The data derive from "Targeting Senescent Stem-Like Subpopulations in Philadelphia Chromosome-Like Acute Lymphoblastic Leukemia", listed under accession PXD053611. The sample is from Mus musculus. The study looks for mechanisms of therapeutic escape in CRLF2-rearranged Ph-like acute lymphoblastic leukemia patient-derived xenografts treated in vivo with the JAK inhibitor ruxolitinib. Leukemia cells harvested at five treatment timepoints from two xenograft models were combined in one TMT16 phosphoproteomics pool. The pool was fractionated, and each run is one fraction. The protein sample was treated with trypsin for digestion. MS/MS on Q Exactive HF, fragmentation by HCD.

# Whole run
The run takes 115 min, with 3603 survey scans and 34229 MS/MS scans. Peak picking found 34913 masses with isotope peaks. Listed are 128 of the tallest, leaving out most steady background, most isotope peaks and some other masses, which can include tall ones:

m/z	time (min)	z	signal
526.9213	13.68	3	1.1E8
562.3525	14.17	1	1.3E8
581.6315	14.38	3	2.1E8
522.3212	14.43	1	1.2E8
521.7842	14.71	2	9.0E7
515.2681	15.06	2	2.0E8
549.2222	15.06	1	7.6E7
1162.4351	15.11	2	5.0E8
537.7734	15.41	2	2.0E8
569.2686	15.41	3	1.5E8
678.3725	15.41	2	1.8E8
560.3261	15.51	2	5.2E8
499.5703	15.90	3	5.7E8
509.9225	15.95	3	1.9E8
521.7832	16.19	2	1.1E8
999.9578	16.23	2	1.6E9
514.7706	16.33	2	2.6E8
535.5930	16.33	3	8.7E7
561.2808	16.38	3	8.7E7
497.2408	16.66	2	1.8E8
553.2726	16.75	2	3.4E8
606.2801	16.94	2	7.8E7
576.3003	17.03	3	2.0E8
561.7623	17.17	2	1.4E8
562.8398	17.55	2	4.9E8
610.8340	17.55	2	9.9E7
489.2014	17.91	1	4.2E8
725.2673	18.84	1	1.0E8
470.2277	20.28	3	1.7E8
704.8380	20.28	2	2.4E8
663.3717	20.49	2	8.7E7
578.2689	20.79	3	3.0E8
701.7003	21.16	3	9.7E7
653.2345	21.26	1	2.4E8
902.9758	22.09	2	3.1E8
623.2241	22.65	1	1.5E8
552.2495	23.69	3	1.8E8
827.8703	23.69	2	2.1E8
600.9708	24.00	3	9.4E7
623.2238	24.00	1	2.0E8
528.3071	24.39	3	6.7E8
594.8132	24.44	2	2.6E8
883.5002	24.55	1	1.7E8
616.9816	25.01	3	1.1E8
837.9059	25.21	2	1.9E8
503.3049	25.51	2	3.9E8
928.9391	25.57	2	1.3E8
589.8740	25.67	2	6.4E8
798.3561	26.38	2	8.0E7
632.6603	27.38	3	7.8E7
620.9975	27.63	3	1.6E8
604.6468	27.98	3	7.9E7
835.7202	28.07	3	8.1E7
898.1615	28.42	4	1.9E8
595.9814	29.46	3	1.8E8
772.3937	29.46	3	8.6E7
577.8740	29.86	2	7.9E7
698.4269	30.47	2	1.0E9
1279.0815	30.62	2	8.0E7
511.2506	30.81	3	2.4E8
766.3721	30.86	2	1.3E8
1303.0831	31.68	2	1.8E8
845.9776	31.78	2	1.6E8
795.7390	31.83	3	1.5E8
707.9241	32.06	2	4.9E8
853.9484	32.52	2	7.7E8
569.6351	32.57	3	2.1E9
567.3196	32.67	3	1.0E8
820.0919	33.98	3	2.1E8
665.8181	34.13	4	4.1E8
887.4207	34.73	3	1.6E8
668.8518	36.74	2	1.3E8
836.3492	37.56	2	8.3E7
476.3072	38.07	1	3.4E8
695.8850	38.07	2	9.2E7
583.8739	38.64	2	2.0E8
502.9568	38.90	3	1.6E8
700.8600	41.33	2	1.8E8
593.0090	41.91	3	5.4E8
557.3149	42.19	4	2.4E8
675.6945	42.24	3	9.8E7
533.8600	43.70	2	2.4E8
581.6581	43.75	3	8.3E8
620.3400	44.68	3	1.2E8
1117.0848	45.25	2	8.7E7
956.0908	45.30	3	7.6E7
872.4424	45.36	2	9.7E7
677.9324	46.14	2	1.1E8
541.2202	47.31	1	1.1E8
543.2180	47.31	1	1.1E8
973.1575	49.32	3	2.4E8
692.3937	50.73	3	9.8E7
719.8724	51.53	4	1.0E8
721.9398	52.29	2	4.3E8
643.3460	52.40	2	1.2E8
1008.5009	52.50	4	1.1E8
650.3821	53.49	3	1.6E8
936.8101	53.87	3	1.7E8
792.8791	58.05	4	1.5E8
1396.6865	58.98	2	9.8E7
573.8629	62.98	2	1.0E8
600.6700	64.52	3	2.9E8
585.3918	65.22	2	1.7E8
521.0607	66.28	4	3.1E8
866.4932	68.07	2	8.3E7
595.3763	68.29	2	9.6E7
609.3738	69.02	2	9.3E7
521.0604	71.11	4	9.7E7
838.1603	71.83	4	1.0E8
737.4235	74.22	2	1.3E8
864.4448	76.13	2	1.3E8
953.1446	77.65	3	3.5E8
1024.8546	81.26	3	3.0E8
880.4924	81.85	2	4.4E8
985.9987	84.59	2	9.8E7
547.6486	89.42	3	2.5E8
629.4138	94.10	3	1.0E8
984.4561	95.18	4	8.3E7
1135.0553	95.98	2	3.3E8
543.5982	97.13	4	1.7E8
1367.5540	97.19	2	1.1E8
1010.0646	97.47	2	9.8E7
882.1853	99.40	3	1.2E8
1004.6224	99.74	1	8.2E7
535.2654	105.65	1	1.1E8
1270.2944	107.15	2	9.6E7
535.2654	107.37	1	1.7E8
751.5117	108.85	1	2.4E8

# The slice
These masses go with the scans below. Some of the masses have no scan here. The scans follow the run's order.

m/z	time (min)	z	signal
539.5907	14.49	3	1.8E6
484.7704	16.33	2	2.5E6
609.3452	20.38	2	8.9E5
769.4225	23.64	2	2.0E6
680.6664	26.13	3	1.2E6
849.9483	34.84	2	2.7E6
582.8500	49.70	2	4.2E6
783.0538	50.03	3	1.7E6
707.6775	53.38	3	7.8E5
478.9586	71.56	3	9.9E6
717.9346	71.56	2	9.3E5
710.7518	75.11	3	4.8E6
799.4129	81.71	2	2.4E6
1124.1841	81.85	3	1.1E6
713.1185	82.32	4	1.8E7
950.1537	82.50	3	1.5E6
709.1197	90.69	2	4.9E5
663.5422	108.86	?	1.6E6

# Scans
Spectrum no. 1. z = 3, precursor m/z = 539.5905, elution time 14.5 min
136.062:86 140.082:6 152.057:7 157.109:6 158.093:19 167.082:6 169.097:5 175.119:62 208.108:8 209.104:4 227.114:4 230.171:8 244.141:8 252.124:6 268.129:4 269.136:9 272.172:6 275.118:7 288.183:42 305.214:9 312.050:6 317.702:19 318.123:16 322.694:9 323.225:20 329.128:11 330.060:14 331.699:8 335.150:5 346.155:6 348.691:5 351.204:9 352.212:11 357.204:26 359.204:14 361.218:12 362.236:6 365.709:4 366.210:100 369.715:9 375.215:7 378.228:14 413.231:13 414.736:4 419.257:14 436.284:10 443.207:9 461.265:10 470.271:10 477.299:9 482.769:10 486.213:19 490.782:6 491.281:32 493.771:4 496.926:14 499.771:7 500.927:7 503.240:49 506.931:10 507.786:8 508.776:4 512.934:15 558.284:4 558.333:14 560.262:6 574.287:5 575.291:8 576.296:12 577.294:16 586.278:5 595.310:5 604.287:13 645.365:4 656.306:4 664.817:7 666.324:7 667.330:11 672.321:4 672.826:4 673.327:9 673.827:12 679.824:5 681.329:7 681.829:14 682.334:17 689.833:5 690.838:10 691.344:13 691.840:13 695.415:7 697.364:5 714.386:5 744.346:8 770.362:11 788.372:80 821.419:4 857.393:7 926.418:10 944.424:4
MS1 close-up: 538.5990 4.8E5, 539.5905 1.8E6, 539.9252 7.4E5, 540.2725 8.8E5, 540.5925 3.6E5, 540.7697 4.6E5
ID: [TMTpro]-GGRSS[Phospho]PSTPAC[Carbamidomethyl]R
How sure: probable, 95%
Peaks accounted for: y(1)-H2O at 157.11 | y(1)-NH3 at 158.09 | internal PA at 169.10 | y(1) at 175.12 | internal RS at 244.14 | y(4)++ at 252.12 | b(3)++ at 288.18 | intact tag at 305.21 | y(2)-NH3 at 318.12 | b(4)-H2O++ at 322.69 | internal PAC[Carbamidomethyl] at 329.13 | b(4)++ at 331.70 | y(2) at 335.15 | b(1) at 362.24 | b(5)-H3PO4++ at 366.21 | b(6)-H3PO4++ at 414.74 | b(2) at 419.26 | y(4)-NH3 at 486.21 | y(4) at 503.24 | precursor-H3PO4+++ at 506.93 | b(8)-H3PO4++ at 508.78 | b(3)-NH3 at 558.33 | y(5)-H2O at 586.28 | y(5) at 604.29 | b(4)-NH3 at 645.37 | y(7)-H2O at 770.36 | y(7) at 788.37 | y(8)-H3PO4 at 857.39 | y(9)-H3PO4 at 944.42

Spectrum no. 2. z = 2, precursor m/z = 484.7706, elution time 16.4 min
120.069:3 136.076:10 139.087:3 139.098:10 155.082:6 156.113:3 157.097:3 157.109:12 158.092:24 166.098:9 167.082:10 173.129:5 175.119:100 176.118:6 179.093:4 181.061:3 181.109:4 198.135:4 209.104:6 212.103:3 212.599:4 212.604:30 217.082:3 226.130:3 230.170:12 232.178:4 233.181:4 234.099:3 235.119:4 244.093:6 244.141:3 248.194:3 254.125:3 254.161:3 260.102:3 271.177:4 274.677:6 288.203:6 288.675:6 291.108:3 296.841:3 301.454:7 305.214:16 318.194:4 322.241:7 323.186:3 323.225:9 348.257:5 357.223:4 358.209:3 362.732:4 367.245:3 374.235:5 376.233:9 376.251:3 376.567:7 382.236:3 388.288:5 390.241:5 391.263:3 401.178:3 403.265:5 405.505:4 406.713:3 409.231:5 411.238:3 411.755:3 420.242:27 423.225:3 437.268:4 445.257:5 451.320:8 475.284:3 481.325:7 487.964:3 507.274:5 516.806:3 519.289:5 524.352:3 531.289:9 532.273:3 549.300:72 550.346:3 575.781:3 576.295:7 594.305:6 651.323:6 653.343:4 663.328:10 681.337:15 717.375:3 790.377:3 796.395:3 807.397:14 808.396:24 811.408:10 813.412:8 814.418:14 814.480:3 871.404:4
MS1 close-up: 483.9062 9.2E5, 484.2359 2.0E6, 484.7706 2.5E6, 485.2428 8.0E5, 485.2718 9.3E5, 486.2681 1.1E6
ID: unidentified

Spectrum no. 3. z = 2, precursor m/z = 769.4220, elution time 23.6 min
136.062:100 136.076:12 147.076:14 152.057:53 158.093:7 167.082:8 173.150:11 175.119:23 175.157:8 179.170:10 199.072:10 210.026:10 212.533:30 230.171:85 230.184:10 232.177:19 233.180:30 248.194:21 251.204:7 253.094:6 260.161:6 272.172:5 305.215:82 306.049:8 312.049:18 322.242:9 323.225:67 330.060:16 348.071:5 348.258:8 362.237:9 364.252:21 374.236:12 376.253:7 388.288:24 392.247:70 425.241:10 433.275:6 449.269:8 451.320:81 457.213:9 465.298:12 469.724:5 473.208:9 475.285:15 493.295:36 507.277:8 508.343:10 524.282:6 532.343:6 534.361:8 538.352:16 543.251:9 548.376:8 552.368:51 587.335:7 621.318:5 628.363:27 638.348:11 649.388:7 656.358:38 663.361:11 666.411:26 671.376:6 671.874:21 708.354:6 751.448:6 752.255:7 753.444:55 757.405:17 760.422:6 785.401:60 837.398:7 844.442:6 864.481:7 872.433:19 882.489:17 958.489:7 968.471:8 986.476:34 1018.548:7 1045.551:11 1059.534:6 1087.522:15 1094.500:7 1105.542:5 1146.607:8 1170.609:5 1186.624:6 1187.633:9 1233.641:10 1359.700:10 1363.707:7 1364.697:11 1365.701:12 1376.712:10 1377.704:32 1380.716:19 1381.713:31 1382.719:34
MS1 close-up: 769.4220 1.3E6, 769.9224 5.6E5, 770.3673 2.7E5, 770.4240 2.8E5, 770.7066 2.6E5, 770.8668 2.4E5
ID: [TMTpro]-STYESNTK[TMTpro]
How sure: confident, 99%
Peaks accounted for: immonium Y at 136.08 | intact tag at 305.22 | a(1) at 364.25 | b(1) at 392.25 | y(1) at 451.32 | a(2) at 465.30 | b(2)-H2O at 475.29 | b(2) at 493.30 | y(2)-H2O at 534.36 | y(2) at 552.37 | a(3) at 628.36 | b(3)-H2O at 638.35 | y(3)-NH3 at 649.39 | b(3) at 656.36 | y(3) at 666.41 | y(4) at 753.44 | a(4) at 757.41 | precursor-H2O++ at 760.42 | b(4) at 785.40 | a(5) at 844.44 | y(5)-H2O at 864.48 | b(5) at 872.43 | y(5) at 882.49 | b(6)-H2O at 968.47 | b(6) at 986.48 | y(6) at 1045.55 | a(7) at 1059.53 | b(7) at 1087.52 | y(7) at 1146.61

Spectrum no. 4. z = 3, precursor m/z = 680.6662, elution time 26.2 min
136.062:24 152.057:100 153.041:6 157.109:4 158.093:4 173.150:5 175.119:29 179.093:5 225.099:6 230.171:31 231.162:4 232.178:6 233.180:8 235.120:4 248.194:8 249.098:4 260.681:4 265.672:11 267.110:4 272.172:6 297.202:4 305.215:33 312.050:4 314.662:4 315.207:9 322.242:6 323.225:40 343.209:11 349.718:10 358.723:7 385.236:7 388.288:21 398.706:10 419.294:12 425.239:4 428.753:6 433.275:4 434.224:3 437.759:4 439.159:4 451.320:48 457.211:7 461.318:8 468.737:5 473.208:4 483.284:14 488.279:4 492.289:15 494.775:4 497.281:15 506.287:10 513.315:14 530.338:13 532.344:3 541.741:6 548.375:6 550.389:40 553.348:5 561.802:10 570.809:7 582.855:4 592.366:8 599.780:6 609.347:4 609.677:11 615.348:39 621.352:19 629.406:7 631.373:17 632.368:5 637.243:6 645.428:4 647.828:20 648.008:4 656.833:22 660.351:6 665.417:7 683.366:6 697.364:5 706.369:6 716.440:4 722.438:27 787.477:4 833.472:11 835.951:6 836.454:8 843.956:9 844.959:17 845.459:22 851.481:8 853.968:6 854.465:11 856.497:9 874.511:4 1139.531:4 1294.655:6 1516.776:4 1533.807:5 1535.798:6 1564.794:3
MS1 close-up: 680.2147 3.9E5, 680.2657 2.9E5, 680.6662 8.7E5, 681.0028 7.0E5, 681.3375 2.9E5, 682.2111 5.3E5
ID: [TMTpro]-RS[Phospho]VSAS[Phospho]HEGDVK[TMTpro]
How sure: probable, 90%
Lower-ranked matches: [TMTpro]-RS[Phospho]VS[Phospho]ASHEGDVK[TMTpro] [unlikely, 10%]
Positional isomers that this scan does not fully resolve.
Peaks accounted for (best match): b(1)++ at 231.16 | b(2)-H3PO4++ at 265.67 | intact tag at 305.22 | b(2)++ at 314.66 | b(3)-H3PO4++ at 315.21 | b(4)-H3PO4++ at 358.72 | b(4)-H2O++ at 398.71 | b(5)-H2O++ at 434.22 | internal HEGD at 439.16 | y(1) at 451.32 | b(1) at 461.32 | y(6)++ at 494.78 | b(2)-H3PO4 at 530.34 | y(2) at 550.39 | b(3)-H3PO4 at 629.41 | precursor-H3PO4+++ at 648.01 | y(3) at 665.42 | b(4)-H3PO4 at 716.44 | y(4) at 722.44 | b(5)-H3PO4 at 787.48 | y(5)-H2O at 833.47 | y(5) at 851.48

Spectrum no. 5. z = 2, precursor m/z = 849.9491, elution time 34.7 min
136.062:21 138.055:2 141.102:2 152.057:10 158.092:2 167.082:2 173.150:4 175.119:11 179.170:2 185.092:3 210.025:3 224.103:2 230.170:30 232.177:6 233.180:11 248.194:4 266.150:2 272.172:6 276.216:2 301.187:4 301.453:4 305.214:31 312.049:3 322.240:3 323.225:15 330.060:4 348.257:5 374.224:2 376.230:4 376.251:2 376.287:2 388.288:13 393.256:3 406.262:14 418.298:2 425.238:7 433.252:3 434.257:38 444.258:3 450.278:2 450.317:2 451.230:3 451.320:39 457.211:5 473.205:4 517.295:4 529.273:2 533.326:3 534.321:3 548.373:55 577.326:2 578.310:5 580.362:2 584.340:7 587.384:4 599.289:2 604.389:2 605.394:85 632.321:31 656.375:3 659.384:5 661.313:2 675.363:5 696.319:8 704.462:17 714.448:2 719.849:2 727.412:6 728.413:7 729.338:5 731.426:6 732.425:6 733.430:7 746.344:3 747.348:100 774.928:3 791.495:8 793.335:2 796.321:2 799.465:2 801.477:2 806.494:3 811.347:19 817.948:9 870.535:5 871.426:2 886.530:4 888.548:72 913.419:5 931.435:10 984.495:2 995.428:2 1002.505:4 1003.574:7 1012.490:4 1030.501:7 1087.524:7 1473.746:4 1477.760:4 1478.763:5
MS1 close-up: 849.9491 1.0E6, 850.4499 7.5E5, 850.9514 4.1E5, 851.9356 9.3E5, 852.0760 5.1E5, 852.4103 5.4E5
ID: [TMTpro]-EM[Oxidation]DDPSVGPK[TMTpro]
How sure: confident, 99%
Peaks accounted for: intact tag at 305.21 | a(1) at 406.26 | b(1) at 434.26 | y(1) at 451.32 | b(2)-CH4SO at 517.30 | y(2) at 548.37 | y(3)-H2O at 587.38 | y(3) at 605.39 | b(3)-CH4SO at 632.32 | b(3) at 696.32 | y(4) at 704.46 | b(4)-CH4SO at 747.35 | y(5) at 791.50 | b(4)-H2O at 793.34 | b(4) at 811.35 | precursor-CH4SO++ at 817.95 | y(6)-H2O at 870.54 | y(6) at 888.55 | b(6)-CH4SO at 931.44 | b(6) at 995.43 | y(7) at 1003.57 | b(7)-CH4SO at 1030.50 | b(8)-CH4SO at 1087.52

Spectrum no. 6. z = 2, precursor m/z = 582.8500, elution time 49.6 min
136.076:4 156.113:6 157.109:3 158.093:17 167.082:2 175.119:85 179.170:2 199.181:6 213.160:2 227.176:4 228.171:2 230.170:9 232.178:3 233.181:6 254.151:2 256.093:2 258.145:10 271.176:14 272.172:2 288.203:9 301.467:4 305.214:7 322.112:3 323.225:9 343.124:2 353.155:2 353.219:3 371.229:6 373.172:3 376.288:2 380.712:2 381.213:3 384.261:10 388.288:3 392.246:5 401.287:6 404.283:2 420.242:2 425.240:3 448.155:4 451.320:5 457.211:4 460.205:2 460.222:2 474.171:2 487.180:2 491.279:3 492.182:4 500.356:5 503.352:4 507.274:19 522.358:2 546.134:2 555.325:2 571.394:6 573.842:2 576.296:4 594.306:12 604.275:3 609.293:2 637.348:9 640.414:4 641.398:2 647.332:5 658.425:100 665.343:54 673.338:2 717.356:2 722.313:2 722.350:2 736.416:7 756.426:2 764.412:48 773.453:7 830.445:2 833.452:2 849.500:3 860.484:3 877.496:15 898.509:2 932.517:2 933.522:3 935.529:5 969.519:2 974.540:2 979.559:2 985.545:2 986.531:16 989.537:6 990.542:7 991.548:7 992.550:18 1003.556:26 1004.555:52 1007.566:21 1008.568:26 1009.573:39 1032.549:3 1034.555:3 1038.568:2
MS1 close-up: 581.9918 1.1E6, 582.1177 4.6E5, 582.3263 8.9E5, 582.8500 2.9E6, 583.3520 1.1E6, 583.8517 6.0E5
ID: [TMTpro]-SDSAVLLR
How sure: confident, 99%
Peaks accounted for: y(1)-H2O at 157.11 | y(1)-NH3 at 158.09 | y(1) at 175.12 | internal LL-CO at 199.18 | internal VL at 213.16 | internal LL at 227.18 | internal SAV at 258.15 | y(2)-NH3 at 271.18 | y(2) at 288.20 | intact tag at 305.21 | internal SAVL at 371.23 | internal DSAV at 373.17 | y(3)-NH3 at 384.26 | b(1) at 392.25 | y(3) at 401.29 | y(4) at 500.36 | b(2) at 507.27 | y(5) at 571.39 | precursor-H2O++ at 573.84 | b(3)-H2O at 576.30 | b(3) at 594.31 | a(4) at 637.35 | y(6)-H2O at 640.41 | y(6)-NH3 at 641.40 | b(4)-H2O at 647.33 | y(6) at 658.43 | b(4) at 665.34 | a(5) at 736.42 | y(7)-NH3 at 756.43 | b(5) at 764.41 | y(7) at 773.45 | a(6) at 849.50 | b(6) at 877.50

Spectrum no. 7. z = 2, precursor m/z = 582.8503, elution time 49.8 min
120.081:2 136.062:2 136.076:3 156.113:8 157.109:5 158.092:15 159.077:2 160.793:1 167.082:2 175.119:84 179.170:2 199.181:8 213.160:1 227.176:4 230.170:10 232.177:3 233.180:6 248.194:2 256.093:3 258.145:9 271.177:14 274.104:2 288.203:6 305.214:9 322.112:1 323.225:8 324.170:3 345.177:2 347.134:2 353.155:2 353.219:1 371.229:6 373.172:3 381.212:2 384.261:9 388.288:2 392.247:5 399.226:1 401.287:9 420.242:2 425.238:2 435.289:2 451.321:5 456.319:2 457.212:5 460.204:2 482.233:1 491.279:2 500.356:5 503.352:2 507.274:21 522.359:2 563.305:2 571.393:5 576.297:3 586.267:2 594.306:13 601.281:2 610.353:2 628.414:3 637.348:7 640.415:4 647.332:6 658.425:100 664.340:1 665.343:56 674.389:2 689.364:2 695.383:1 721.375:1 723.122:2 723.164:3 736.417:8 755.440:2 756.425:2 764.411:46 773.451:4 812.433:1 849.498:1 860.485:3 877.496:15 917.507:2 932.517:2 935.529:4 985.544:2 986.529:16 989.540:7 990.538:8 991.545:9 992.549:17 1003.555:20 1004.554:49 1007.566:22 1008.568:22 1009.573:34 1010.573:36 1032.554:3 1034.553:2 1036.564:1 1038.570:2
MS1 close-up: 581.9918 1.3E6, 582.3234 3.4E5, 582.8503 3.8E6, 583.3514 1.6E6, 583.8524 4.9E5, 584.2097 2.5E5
The same precursor as scan 6 and at about the same time. Shared peaks include scan 6's b(6), y(1), y(2), y(3), y(4), y(5), y(6) and y(7).
ID: [TMTpro]-SDSAVLLR
How sure: confident, 99%
Peaks accounted for: y(1)-H2O at 157.11 | y(1)-NH3 at 158.09 | internal SA at 159.08 | y(1) at 175.12 | internal LL-CO at 199.18 | internal VL at 213.16 | internal LL at 227.18 | internal DSA-H2O at 256.09 | internal SAV at 258.15 | y(2)-NH3 at 271.18 | internal DSA at 274.10 | y(2) at 288.20 | intact tag at 305.21 | internal SAVL at 371.23 | internal DSAV at 373.17 | y(3)-NH3 at 384.26 | b(1) at 392.25 | y(3) at 401.29 | y(4) at 500.36 | b(2) at 507.27 | y(5) at 571.39 | b(3)-H2O at 576.30 | b(3) at 594.31 | a(4) at 637.35 | y(6)-H2O at 640.42 | b(4)-H2O at 647.33 | y(6) at 658.43 | b(4) at 665.34 | a(5) at 736.42 | y(7)-H2O at 755.44 | y(7)-NH3 at 756.43 | b(5) at 764.41 | y(7) at 773.45 | a(6) at 849.50 | b(6) at 877.50

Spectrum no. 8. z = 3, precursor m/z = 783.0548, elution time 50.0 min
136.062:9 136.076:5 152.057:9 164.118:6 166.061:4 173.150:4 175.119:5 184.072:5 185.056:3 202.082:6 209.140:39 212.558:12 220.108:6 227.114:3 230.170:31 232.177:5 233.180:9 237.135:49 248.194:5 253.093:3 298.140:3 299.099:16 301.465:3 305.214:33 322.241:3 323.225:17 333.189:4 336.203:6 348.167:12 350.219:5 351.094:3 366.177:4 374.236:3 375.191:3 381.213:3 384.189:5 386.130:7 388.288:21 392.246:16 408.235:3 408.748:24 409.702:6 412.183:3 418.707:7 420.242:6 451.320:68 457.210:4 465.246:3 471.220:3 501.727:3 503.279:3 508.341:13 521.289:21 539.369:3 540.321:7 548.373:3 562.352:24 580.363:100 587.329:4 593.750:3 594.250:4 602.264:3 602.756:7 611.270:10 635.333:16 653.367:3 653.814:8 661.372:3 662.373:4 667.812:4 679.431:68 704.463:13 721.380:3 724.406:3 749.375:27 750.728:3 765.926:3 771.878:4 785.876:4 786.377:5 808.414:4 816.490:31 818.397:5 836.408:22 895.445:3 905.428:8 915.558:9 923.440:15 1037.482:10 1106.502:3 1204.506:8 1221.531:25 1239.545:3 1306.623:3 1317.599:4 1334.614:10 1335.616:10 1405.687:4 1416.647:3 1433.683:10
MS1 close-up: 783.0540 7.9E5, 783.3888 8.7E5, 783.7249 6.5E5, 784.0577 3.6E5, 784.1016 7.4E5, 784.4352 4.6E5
ID: [TMTpro]-SENNSSNS[Phospho]DIVHVEK[TMTpro]
How sure: confident, 99%
Peaks accounted for: internal NS-H2O at 184.07 | internal NS at 202.08 | internal VH-CO at 209.14 | internal VH at 237.14 | intact tag at 305.21 | internal VHV at 336.20 | internal HVE-H2O at 348.17 | internal IVH at 350.22 | internal HVE at 366.18 | b(1) at 392.25 | y(4)++ at 408.75 | y(1) at 451.32 | internal DIVH at 465.25 | b(2)-H2O at 503.28 | b(2) at 521.29 | y(2)-H2O at 562.35 | y(2) at 580.36 | b(3) at 635.33 | y(3) at 679.43 | a(4) at 721.38 | b(4) at 749.38 | b(12)-H3PO4++ at 785.88 | b(12)-H3PO4++ isotope at 786.38 | a(5) at 808.41 | y(4) at 816.49 | b(5)-H2O at 818.40 | b(5) at 836.41 | a(6) at 895.45 | b(6)-H2O at 905.43 | y(5) at 915.56 | b(6) at 923.44 | b(7) at 1037.48 | b(8)-H3PO4 at 1106.50 | b(9)-H3PO4 at 1221.53 | b(10)-H3PO4 at 1334.61 | b(10)-H3PO4 isotope at 1335.62 | b(11)-H3PO4 at 1433.68

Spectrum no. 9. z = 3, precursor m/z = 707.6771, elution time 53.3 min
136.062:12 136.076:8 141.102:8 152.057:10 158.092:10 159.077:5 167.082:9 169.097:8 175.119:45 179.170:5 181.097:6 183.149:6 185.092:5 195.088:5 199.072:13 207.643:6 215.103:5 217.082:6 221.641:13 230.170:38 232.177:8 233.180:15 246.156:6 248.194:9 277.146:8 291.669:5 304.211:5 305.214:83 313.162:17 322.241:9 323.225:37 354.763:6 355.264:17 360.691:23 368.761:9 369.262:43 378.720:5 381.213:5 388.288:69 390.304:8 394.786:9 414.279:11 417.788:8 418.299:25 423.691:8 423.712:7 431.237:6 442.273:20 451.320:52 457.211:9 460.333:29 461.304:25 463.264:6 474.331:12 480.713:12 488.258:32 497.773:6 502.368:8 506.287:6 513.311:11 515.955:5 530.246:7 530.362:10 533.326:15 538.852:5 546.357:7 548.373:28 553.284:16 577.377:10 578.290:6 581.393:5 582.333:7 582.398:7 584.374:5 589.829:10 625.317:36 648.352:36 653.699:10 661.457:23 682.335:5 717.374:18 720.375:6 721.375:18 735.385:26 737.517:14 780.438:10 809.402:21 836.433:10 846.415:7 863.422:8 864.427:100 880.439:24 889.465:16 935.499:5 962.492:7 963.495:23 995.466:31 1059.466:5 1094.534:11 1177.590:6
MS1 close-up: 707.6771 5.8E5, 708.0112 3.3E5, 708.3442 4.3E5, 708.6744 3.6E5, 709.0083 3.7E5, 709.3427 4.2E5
ID: [TMTpro]-IDDSEVVDATM[Oxidation]HGNAAR
How sure: confident, 99%
Peaks accounted for: y(1)-NH3 at 158.09 | y(1) at 175.12 | y(2) at 246.16 | intact tag at 305.21 | y(6)++ at 313.16 | a(1) at 390.30 | b(1) at 418.30 | y(4) at 431.24 | y(5) at 488.26 | b(2) at 533.33 | y(6) at 625.32 | b(3) at 648.35 | b(4)-H2O at 717.37 | b(4) at 735.39 | y(8)-CH4SO at 809.40 | a(5) at 836.43 | b(5)-H2O at 846.42 | b(5) at 864.43 | y(9)-CH4SO at 880.44 | a(6) at 935.50 | b(6) at 963.50 | y(10)-CH4SO at 995.47 | y(10) at 1059.47 | y(11)-CH4SO at 1094.53 | b(8) at 1177.59

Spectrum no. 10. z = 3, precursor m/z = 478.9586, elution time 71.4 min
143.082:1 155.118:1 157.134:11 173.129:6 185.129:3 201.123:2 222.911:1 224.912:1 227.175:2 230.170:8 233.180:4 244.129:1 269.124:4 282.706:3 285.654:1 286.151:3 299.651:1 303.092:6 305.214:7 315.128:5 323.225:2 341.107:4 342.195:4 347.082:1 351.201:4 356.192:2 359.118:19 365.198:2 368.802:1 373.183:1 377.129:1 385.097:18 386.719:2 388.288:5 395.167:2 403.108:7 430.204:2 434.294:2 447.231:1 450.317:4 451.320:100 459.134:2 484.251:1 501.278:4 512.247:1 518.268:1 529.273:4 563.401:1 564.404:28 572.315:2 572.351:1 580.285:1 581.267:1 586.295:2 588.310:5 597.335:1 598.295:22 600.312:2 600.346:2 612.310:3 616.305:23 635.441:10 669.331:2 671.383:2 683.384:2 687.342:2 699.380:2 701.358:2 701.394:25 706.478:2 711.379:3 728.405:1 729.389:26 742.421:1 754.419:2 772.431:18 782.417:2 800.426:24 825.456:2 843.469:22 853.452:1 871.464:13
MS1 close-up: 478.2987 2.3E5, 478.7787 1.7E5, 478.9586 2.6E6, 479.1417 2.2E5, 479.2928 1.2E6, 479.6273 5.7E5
ID: ERSGVSLAALK[TMTpro]
How sure: confident, 99%
Peaks accounted for: internal AA at 143.08 | internal LA-CO at 157.13 | internal SL-CO at 173.13 | internal LA at 185.13 | internal SL at 201.12 | internal SGV at 244.13 | b(2)-NH3 at 269.12 | y(2)++ at 282.71 | b(2) at 286.15 | b(6)-H2O++ at 299.65 | intact tag at 305.21 | b(7)-H2O++ at 356.19 | b(7)++ at 365.20 | b(3) at 373.18 | b(4) at 430.20 | y(1)-NH3 at 434.29 | y(1) at 451.32 | a(5) at 501.28 | b(5)-NH3 at 512.25 | b(5) at 529.27 | y(2) at 564.40 | a(6) at 588.31 | b(6)-H2O at 598.30 | b(6) at 616.31 | y(3) at 635.44 | a(7) at 701.39 | y(4) at 706.48 | b(7)-H2O at 711.38 | b(7) at 729.39 | a(8) at 772.43 | b(8)-H2O at 782.42 | b(8) at 800.43 | a(9) at 843.47 | b(9)-H2O at 853.45 | b(9) at 871.46

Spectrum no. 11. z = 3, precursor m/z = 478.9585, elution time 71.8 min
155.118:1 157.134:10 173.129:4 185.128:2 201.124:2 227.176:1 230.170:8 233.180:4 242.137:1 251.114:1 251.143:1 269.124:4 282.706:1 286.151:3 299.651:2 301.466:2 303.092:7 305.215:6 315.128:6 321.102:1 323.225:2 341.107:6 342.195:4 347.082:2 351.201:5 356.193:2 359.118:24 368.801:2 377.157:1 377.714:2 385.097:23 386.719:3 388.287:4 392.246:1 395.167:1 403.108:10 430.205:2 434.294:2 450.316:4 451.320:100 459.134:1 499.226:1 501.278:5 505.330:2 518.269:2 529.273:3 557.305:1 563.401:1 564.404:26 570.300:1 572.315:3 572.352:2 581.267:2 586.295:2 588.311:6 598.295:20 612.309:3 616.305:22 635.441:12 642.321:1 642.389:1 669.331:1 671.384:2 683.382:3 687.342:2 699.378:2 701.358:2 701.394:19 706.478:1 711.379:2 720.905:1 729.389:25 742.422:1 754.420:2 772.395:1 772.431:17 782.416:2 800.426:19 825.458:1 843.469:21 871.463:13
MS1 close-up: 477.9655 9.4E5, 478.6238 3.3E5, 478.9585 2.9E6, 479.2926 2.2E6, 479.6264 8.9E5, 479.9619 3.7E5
Same precursor as scan 10 and at about the same time. The peaks in common include that scan's b(7), b(8), b(9), y(1), y(2), y(2)++, y(3) and y(4).
ID: ERSGVSLAALK[TMTpro]
How sure: confident, 99%
Peaks accounted for: internal LA-CO at 157.13 | internal SL-CO at 173.13 | internal LA at 185.13 | internal SL at 201.12 | b(2)-NH3 at 269.12 | y(2)++ at 282.71 | b(2) at 286.15 | b(6)-H2O++ at 299.65 | intact tag at 305.22 | b(7)-H2O++ at 356.19 | b(4) at 430.21 | y(1)-NH3 at 434.29 | y(1) at 451.32 | a(5) at 501.28 | b(5) at 529.27 | y(2) at 564.40 | a(6) at 588.31 | b(6)-H2O at 598.30 | b(6) at 616.31 | y(3) at 635.44 | a(7) at 701.39 | y(4) at 706.48 | b(7)-H2O at 711.38 | b(7) at 729.39 | a(8) at 772.43 | b(8)-H2O at 782.42 | b(8) at 800.43 | a(9) at 843.47 | b(9) at 871.46

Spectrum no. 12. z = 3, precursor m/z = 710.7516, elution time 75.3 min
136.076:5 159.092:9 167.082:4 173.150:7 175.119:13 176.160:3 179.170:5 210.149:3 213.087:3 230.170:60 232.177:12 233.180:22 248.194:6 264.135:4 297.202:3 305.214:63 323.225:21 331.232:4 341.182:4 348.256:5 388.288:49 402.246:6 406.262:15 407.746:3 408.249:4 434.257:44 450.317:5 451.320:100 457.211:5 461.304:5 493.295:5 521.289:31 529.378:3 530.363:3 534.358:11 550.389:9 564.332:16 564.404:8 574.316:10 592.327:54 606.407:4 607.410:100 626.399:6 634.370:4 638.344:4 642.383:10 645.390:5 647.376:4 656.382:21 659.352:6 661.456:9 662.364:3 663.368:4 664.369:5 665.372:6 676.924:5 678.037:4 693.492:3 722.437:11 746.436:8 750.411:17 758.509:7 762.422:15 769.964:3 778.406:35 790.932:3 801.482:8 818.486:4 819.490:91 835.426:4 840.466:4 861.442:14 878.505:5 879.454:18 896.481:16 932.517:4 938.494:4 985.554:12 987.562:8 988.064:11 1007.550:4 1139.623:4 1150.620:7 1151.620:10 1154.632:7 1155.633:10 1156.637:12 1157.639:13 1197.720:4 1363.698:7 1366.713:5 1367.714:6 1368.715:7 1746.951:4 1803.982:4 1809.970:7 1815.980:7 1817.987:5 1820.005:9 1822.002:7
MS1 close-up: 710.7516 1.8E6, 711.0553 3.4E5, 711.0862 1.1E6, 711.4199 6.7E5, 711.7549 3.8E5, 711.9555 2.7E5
ID: [TMTpro]-ESAWTK[TMTpro]PDGVK[TMTpro]
How sure: confident, 99%
Peaks accounted for: immonium W at 159.09 | internal PD at 213.09 | intact tag at 305.21 | a(1) at 406.26 | b(1) at 434.26 | y(1) at 451.32 | a(2) at 493.30 | b(2) at 521.29 | internal K[TMTpro]P at 530.36 | internal TK[TMTpro] at 534.36 | y(2) at 550.39 | a(3) at 564.33 | b(3)-H2O at 574.32 | b(3) at 592.33 | y(3) at 607.41 | y(6)++ at 626.40 | internal K[TMTpro]PD at 645.39 | b(6)-H2O++ at 647.38 | b(6)++ at 656.38 | y(7)++ at 676.92 | y(4) at 722.44 | internal TK[TMTpro]PD at 746.44 | a(4) at 750.41 | b(8)++ at 762.42 | y(8)++ at 769.96 | b(4) at 778.41 | b(9)++ at 790.93 | y(5)-H2O at 801.48 | y(5) at 819.49 | b(10)++ at 840.47 | b(5)-H2O at 861.44 | b(5) at 879.45

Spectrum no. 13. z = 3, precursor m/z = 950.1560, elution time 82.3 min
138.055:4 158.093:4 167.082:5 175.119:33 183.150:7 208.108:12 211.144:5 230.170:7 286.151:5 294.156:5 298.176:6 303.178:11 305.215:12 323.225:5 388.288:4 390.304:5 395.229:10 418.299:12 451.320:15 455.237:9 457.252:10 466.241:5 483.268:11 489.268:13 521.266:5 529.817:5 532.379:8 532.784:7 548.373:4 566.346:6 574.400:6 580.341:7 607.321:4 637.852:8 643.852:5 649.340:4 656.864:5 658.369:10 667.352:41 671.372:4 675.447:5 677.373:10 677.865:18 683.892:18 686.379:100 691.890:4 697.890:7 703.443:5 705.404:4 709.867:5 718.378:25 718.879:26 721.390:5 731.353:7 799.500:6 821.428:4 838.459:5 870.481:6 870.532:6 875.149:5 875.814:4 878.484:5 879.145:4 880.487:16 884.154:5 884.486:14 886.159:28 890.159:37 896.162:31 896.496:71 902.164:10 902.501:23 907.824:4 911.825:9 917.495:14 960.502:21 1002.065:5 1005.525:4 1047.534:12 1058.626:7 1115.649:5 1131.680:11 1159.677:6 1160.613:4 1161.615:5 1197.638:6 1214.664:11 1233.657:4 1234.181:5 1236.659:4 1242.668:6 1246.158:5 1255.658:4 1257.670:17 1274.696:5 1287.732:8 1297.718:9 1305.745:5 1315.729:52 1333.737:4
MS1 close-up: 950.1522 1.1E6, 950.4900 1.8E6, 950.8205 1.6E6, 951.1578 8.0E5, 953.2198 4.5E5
ID: [TMTpro]-LRELAGNTSS[Phospho]PPLSPGRPSPM[Oxidation]QR
How sure: likely, 80%
Lower-ranked matches: [TMTpro]-LRELAGNTSSPPLS[Phospho]PGRPSPM[Oxidation]QR [unlikely, 5%]
Positional isomers that this scan does not fully resolve.
Peaks accounted for (best match): y(1)-NH3 at 158.09 | y(1) at 175.12 | y(2)-NH3 at 286.15 | internal PLS at 298.18 | y(2) at 303.18 | intact tag at 305.22 | a(1) at 390.30 | internal PPLS at 395.23 | b(1) at 418.30 | y(4)-CH4SO at 483.27 | y(9)-CH4SO++ at 489.27 | y(9)++ at 521.27 | b(7)++ at 529.82 | b(2) at 574.40 | b(8)++ at 580.34 | b(10)-H3PO4++ at 658.37 | y(6)-CH4SO at 667.35 | a(3) at 675.45 | y(13)-CH4SO++ at 686.38 | b(3) at 703.44 | y(13)-NH3++ at 709.87 | y(13)++ at 718.38 | y(13)++ isotope at 718.88 | y(6) at 731.35 | b(4)-NH3 at 799.50 | b(5)-NH3 at 870.53 | precursor-H3PO4+++ at 917.50 | b(7) at 1058.63 | a(8) at 1131.68 | b(8) at 1159.68 | y(12)-CH4SO at 1274.70 | b(10)-H3PO4 at 1315.73

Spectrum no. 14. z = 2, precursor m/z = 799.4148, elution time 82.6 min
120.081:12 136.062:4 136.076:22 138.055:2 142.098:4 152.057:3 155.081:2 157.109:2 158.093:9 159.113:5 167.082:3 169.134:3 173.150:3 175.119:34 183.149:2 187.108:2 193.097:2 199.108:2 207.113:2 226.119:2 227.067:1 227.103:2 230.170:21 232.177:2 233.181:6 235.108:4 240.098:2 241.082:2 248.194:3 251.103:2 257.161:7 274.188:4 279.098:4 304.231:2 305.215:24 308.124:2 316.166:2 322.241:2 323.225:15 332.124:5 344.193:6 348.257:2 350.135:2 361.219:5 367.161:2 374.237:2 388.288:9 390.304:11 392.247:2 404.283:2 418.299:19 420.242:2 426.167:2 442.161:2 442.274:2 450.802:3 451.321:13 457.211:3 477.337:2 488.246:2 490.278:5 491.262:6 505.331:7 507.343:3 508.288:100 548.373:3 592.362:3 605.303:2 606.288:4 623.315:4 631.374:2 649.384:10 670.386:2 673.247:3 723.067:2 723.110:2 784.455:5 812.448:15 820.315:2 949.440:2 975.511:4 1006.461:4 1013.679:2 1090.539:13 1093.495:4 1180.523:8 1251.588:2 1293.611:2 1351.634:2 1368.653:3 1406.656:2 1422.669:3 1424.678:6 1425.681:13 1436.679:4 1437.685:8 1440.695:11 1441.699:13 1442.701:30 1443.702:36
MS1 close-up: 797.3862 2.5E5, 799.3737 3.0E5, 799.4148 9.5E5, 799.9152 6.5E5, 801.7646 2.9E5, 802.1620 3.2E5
ID: [TMTpro]-LSSGYYDFSVR
How sure: confident, 99%
Peaks accounted for: immonium F at 120.08 | immonium Y at 136.08 | y(1)-H2O at 157.11 | y(1)-NH3 at 158.09 | internal SV-CO at 159.11 | y(1) at 175.12 | internal SV at 187.11 | internal FS-CO at 207.11 | internal FS at 235.11 | internal YD-CO at 251.10 | y(2)-NH3 at 257.16 | y(2) at 274.19 | internal YD at 279.10 | intact tag at 305.22 | internal SGY at 308.12 | internal DFS-H2O at 332.12 | y(3)-NH3 at 344.19 | internal DFS at 350.14 | y(3) at 361.22 | a(1) at 390.30 | b(1) at 418.30 | internal YDF at 426.17 | internal YYD at 442.16 | a(2) at 477.34 | y(4)-H2O at 490.28 | y(4)-NH3 at 491.26 | b(2) at 505.33 | y(4) at 508.29 | b(3) at 592.36 | y(5)-H2O at 605.30 | y(5)-NH3 at 606.29 | y(5) at 623.32 | b(4)-H2O at 631.37 | b(4) at 649.38 | a(5) at 784.46 | b(5) at 812.45 | y(7) at 949.44 | b(6) at 975.51 | y(8) at 1006.46 | b(7) at 1090.54 | y(9) at 1093.50 | y(10) at 1180.52

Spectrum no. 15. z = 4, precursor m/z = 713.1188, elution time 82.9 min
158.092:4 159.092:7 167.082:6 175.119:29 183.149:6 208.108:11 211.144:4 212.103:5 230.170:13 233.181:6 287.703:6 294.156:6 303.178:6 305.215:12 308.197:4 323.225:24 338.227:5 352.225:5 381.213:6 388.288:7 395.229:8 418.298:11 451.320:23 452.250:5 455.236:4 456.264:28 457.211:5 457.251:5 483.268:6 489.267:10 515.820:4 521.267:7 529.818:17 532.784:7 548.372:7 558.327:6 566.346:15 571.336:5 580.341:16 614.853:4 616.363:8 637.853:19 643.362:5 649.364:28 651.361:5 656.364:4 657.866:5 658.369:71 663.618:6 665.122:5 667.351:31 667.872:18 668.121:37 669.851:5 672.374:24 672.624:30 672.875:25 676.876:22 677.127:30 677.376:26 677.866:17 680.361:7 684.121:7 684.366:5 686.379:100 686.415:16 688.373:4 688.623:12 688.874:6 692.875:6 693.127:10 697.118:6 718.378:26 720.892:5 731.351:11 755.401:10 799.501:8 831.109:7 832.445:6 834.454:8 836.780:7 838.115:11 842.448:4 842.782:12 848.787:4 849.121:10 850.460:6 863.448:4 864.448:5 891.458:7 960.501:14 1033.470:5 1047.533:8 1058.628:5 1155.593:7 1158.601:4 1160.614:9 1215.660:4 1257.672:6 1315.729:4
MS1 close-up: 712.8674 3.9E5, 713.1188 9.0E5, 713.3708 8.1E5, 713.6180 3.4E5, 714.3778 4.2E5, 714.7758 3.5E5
ID: [TMTpro]-LRELAGNTSS[Phospho]PPLSPGRPSPM[Oxidation]QR via the M+1 peak
How sure: likely, 65%
Lower-ranked matches: [TMTpro]-LRELAGNTS[Phospho]SPPLSPGRPSPM[Oxidation]QR via the M+1 peak [unlikely, 20%]; [TMTpro]-LRELAGNT[Phospho]SSPPLSPGRPSPM[Oxidation]QR via the M+1 peak [unlikely, 5%]
Positional isomers that this scan does not fully resolve.
Peaks accounted for (best match): y(1)-NH3 at 158.09 | y(1) at 175.12 | b(2)++ at 287.70 | y(2) at 303.18 | intact tag at 305.22 | internal PPL at 308.20 | b(3)++ at 352.23 | internal PPLS at 395.23 | b(1) at 418.30 | internal PLSPG at 452.25 | y(4)-CH4SO at 483.27 | y(9)-CH4SO++ at 489.27 | y(9)++ at 521.27 | b(7)++ at 529.82 | b(8)-H2O++ at 571.34 | b(8)++ at 580.34 | b(9)-H2O++ at 614.85 | y(12)-CH4SO++ at 637.85 | b(10)-H3PO4++ at 658.37 | y(6)-CH4SO at 667.35 | y(12)++ at 669.85 | y(13)-CH4SO++ at 686.38 | b(3)-NH3 at 686.42 | precursor-H3PO4++++ at 688.37 | precursor-H3PO4++++ isotope at 688.62 | precursor-H3PO4++++ 2nd isotope at 688.87 | y(13)++ at 718.38 | y(6) at 731.35 | b(4)-NH3 at 799.50 | b(7) at 1058.63 | b(10)-H3PO4 at 1315.73

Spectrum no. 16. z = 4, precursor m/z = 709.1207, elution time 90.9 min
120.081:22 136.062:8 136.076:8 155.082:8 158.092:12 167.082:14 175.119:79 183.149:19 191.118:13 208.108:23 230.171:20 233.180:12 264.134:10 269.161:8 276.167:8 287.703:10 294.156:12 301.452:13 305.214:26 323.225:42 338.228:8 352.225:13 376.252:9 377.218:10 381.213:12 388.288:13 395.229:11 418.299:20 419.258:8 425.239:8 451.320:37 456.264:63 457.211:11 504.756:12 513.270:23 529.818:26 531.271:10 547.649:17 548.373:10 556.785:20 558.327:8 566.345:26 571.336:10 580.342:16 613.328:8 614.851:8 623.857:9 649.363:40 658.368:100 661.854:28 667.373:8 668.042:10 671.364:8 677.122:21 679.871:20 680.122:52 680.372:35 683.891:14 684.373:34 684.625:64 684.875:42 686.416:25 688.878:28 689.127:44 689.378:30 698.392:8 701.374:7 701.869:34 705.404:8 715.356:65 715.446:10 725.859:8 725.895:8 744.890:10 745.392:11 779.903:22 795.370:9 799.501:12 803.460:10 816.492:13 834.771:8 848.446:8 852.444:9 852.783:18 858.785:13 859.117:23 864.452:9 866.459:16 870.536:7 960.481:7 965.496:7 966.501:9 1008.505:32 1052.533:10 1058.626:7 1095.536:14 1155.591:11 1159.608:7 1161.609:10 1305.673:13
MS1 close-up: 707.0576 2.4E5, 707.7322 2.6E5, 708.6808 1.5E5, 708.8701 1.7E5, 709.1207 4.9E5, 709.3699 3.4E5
ID: [TMTpro]-LRELAGNTSS[Phospho]PPLSPGRPSPMQR via the M+1 peak
How sure: probable, 90%
Lower-ranked matches: [TMTpro]-LRELAGNTS[Phospho]SPPLSPGRPSPMQR via the M+1 peak [unlikely, 5%]
Positional isomers that this scan does not fully resolve.
Peaks accounted for (best match): y(1)-NH3 at 158.09 | y(1) at 175.12 | b(2)++ at 287.70 | intact tag at 305.21 | b(3)++ at 352.23 | internal PPLS at 395.23 | b(1) at 418.30 | y(9)-NH3++ at 504.76 | y(9)++ at 513.27 | b(7)++ at 529.82 | y(4) at 531.27 | y(10)++ at 556.79 | b(8)-H2O++ at 571.34 | b(8)++ at 580.34 | y(11)++ at 613.33 | b(9)-H2O++ at 614.85 | b(9)++ at 623.86 | b(10)-H3PO4++ at 658.37 | y(12)++ at 661.85 | precursor-H3PO4++++ at 684.37 | precursor-H3PO4++++ isotope at 684.63 | precursor-H3PO4++++ 2nd isotope at 684.88 | b(3)-NH3 at 686.42 | y(13)-H2O++ at 701.37 | y(13)-NH3++ at 701.87 | y(6) at 715.36 | y(14)-H3PO4++ at 744.89 | y(14)-H3PO4++ isotope at 745.39 | b(4)-NH3 at 799.50 | b(13)-NH3++ at 852.44 | b(5)-NH3 at 870.54 | y(9)-NH3 at 1008.51 | b(7) at 1058.63 | y(10)-NH3 at 1095.54 | y(12)-NH3 at 1305.67

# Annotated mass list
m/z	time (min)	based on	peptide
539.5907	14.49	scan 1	[TMTpro]-GGRSS[Phospho]PSTPAC[Carbamidomethyl]R
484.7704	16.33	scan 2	no label
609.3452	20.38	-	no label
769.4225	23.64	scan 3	[TMTpro]-STYESNTK[TMTpro]
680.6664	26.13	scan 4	[TMTpro]-RS[Phospho]VSAS[Phospho]HEGDVK[TMTpro] (site uncertain)
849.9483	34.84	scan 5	[TMTpro]-EM[Oxidation]DDPSVGPK[TMTpro]
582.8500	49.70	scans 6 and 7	[TMTpro]-SDSAVLLR
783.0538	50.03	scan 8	[TMTpro]-SENNSSNS[Phospho]DIVHVEK[TMTpro]
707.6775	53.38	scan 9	[TMTpro]-IDDSEVVDATM[Oxidation]HGNAAR
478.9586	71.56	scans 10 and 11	ERSGVSLAALK[TMTpro]
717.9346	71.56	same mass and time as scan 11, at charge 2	ERSGVSLAALK[TMTpro]
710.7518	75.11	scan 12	[TMTpro]-ESAWTK[TMTpro]PDGVK[TMTpro]
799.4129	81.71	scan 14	[TMTpro]-LSSGYYDFSVR
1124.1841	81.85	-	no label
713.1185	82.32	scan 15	[TMTpro]-LRELAGNTSS[Phospho]PPLSPGRPSPM[Oxidation]QR via the M+1 peak (site uncertain)
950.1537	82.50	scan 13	[TMTpro]-LRELAGNTSS[Phospho]PPLSPGRPSPM[Oxidation]QR (site uncertain)
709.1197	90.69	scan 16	[TMTpro]-LRELAGNTSS[Phospho]PPLSPGRPSPMQR via the M+1 peak (site uncertain)
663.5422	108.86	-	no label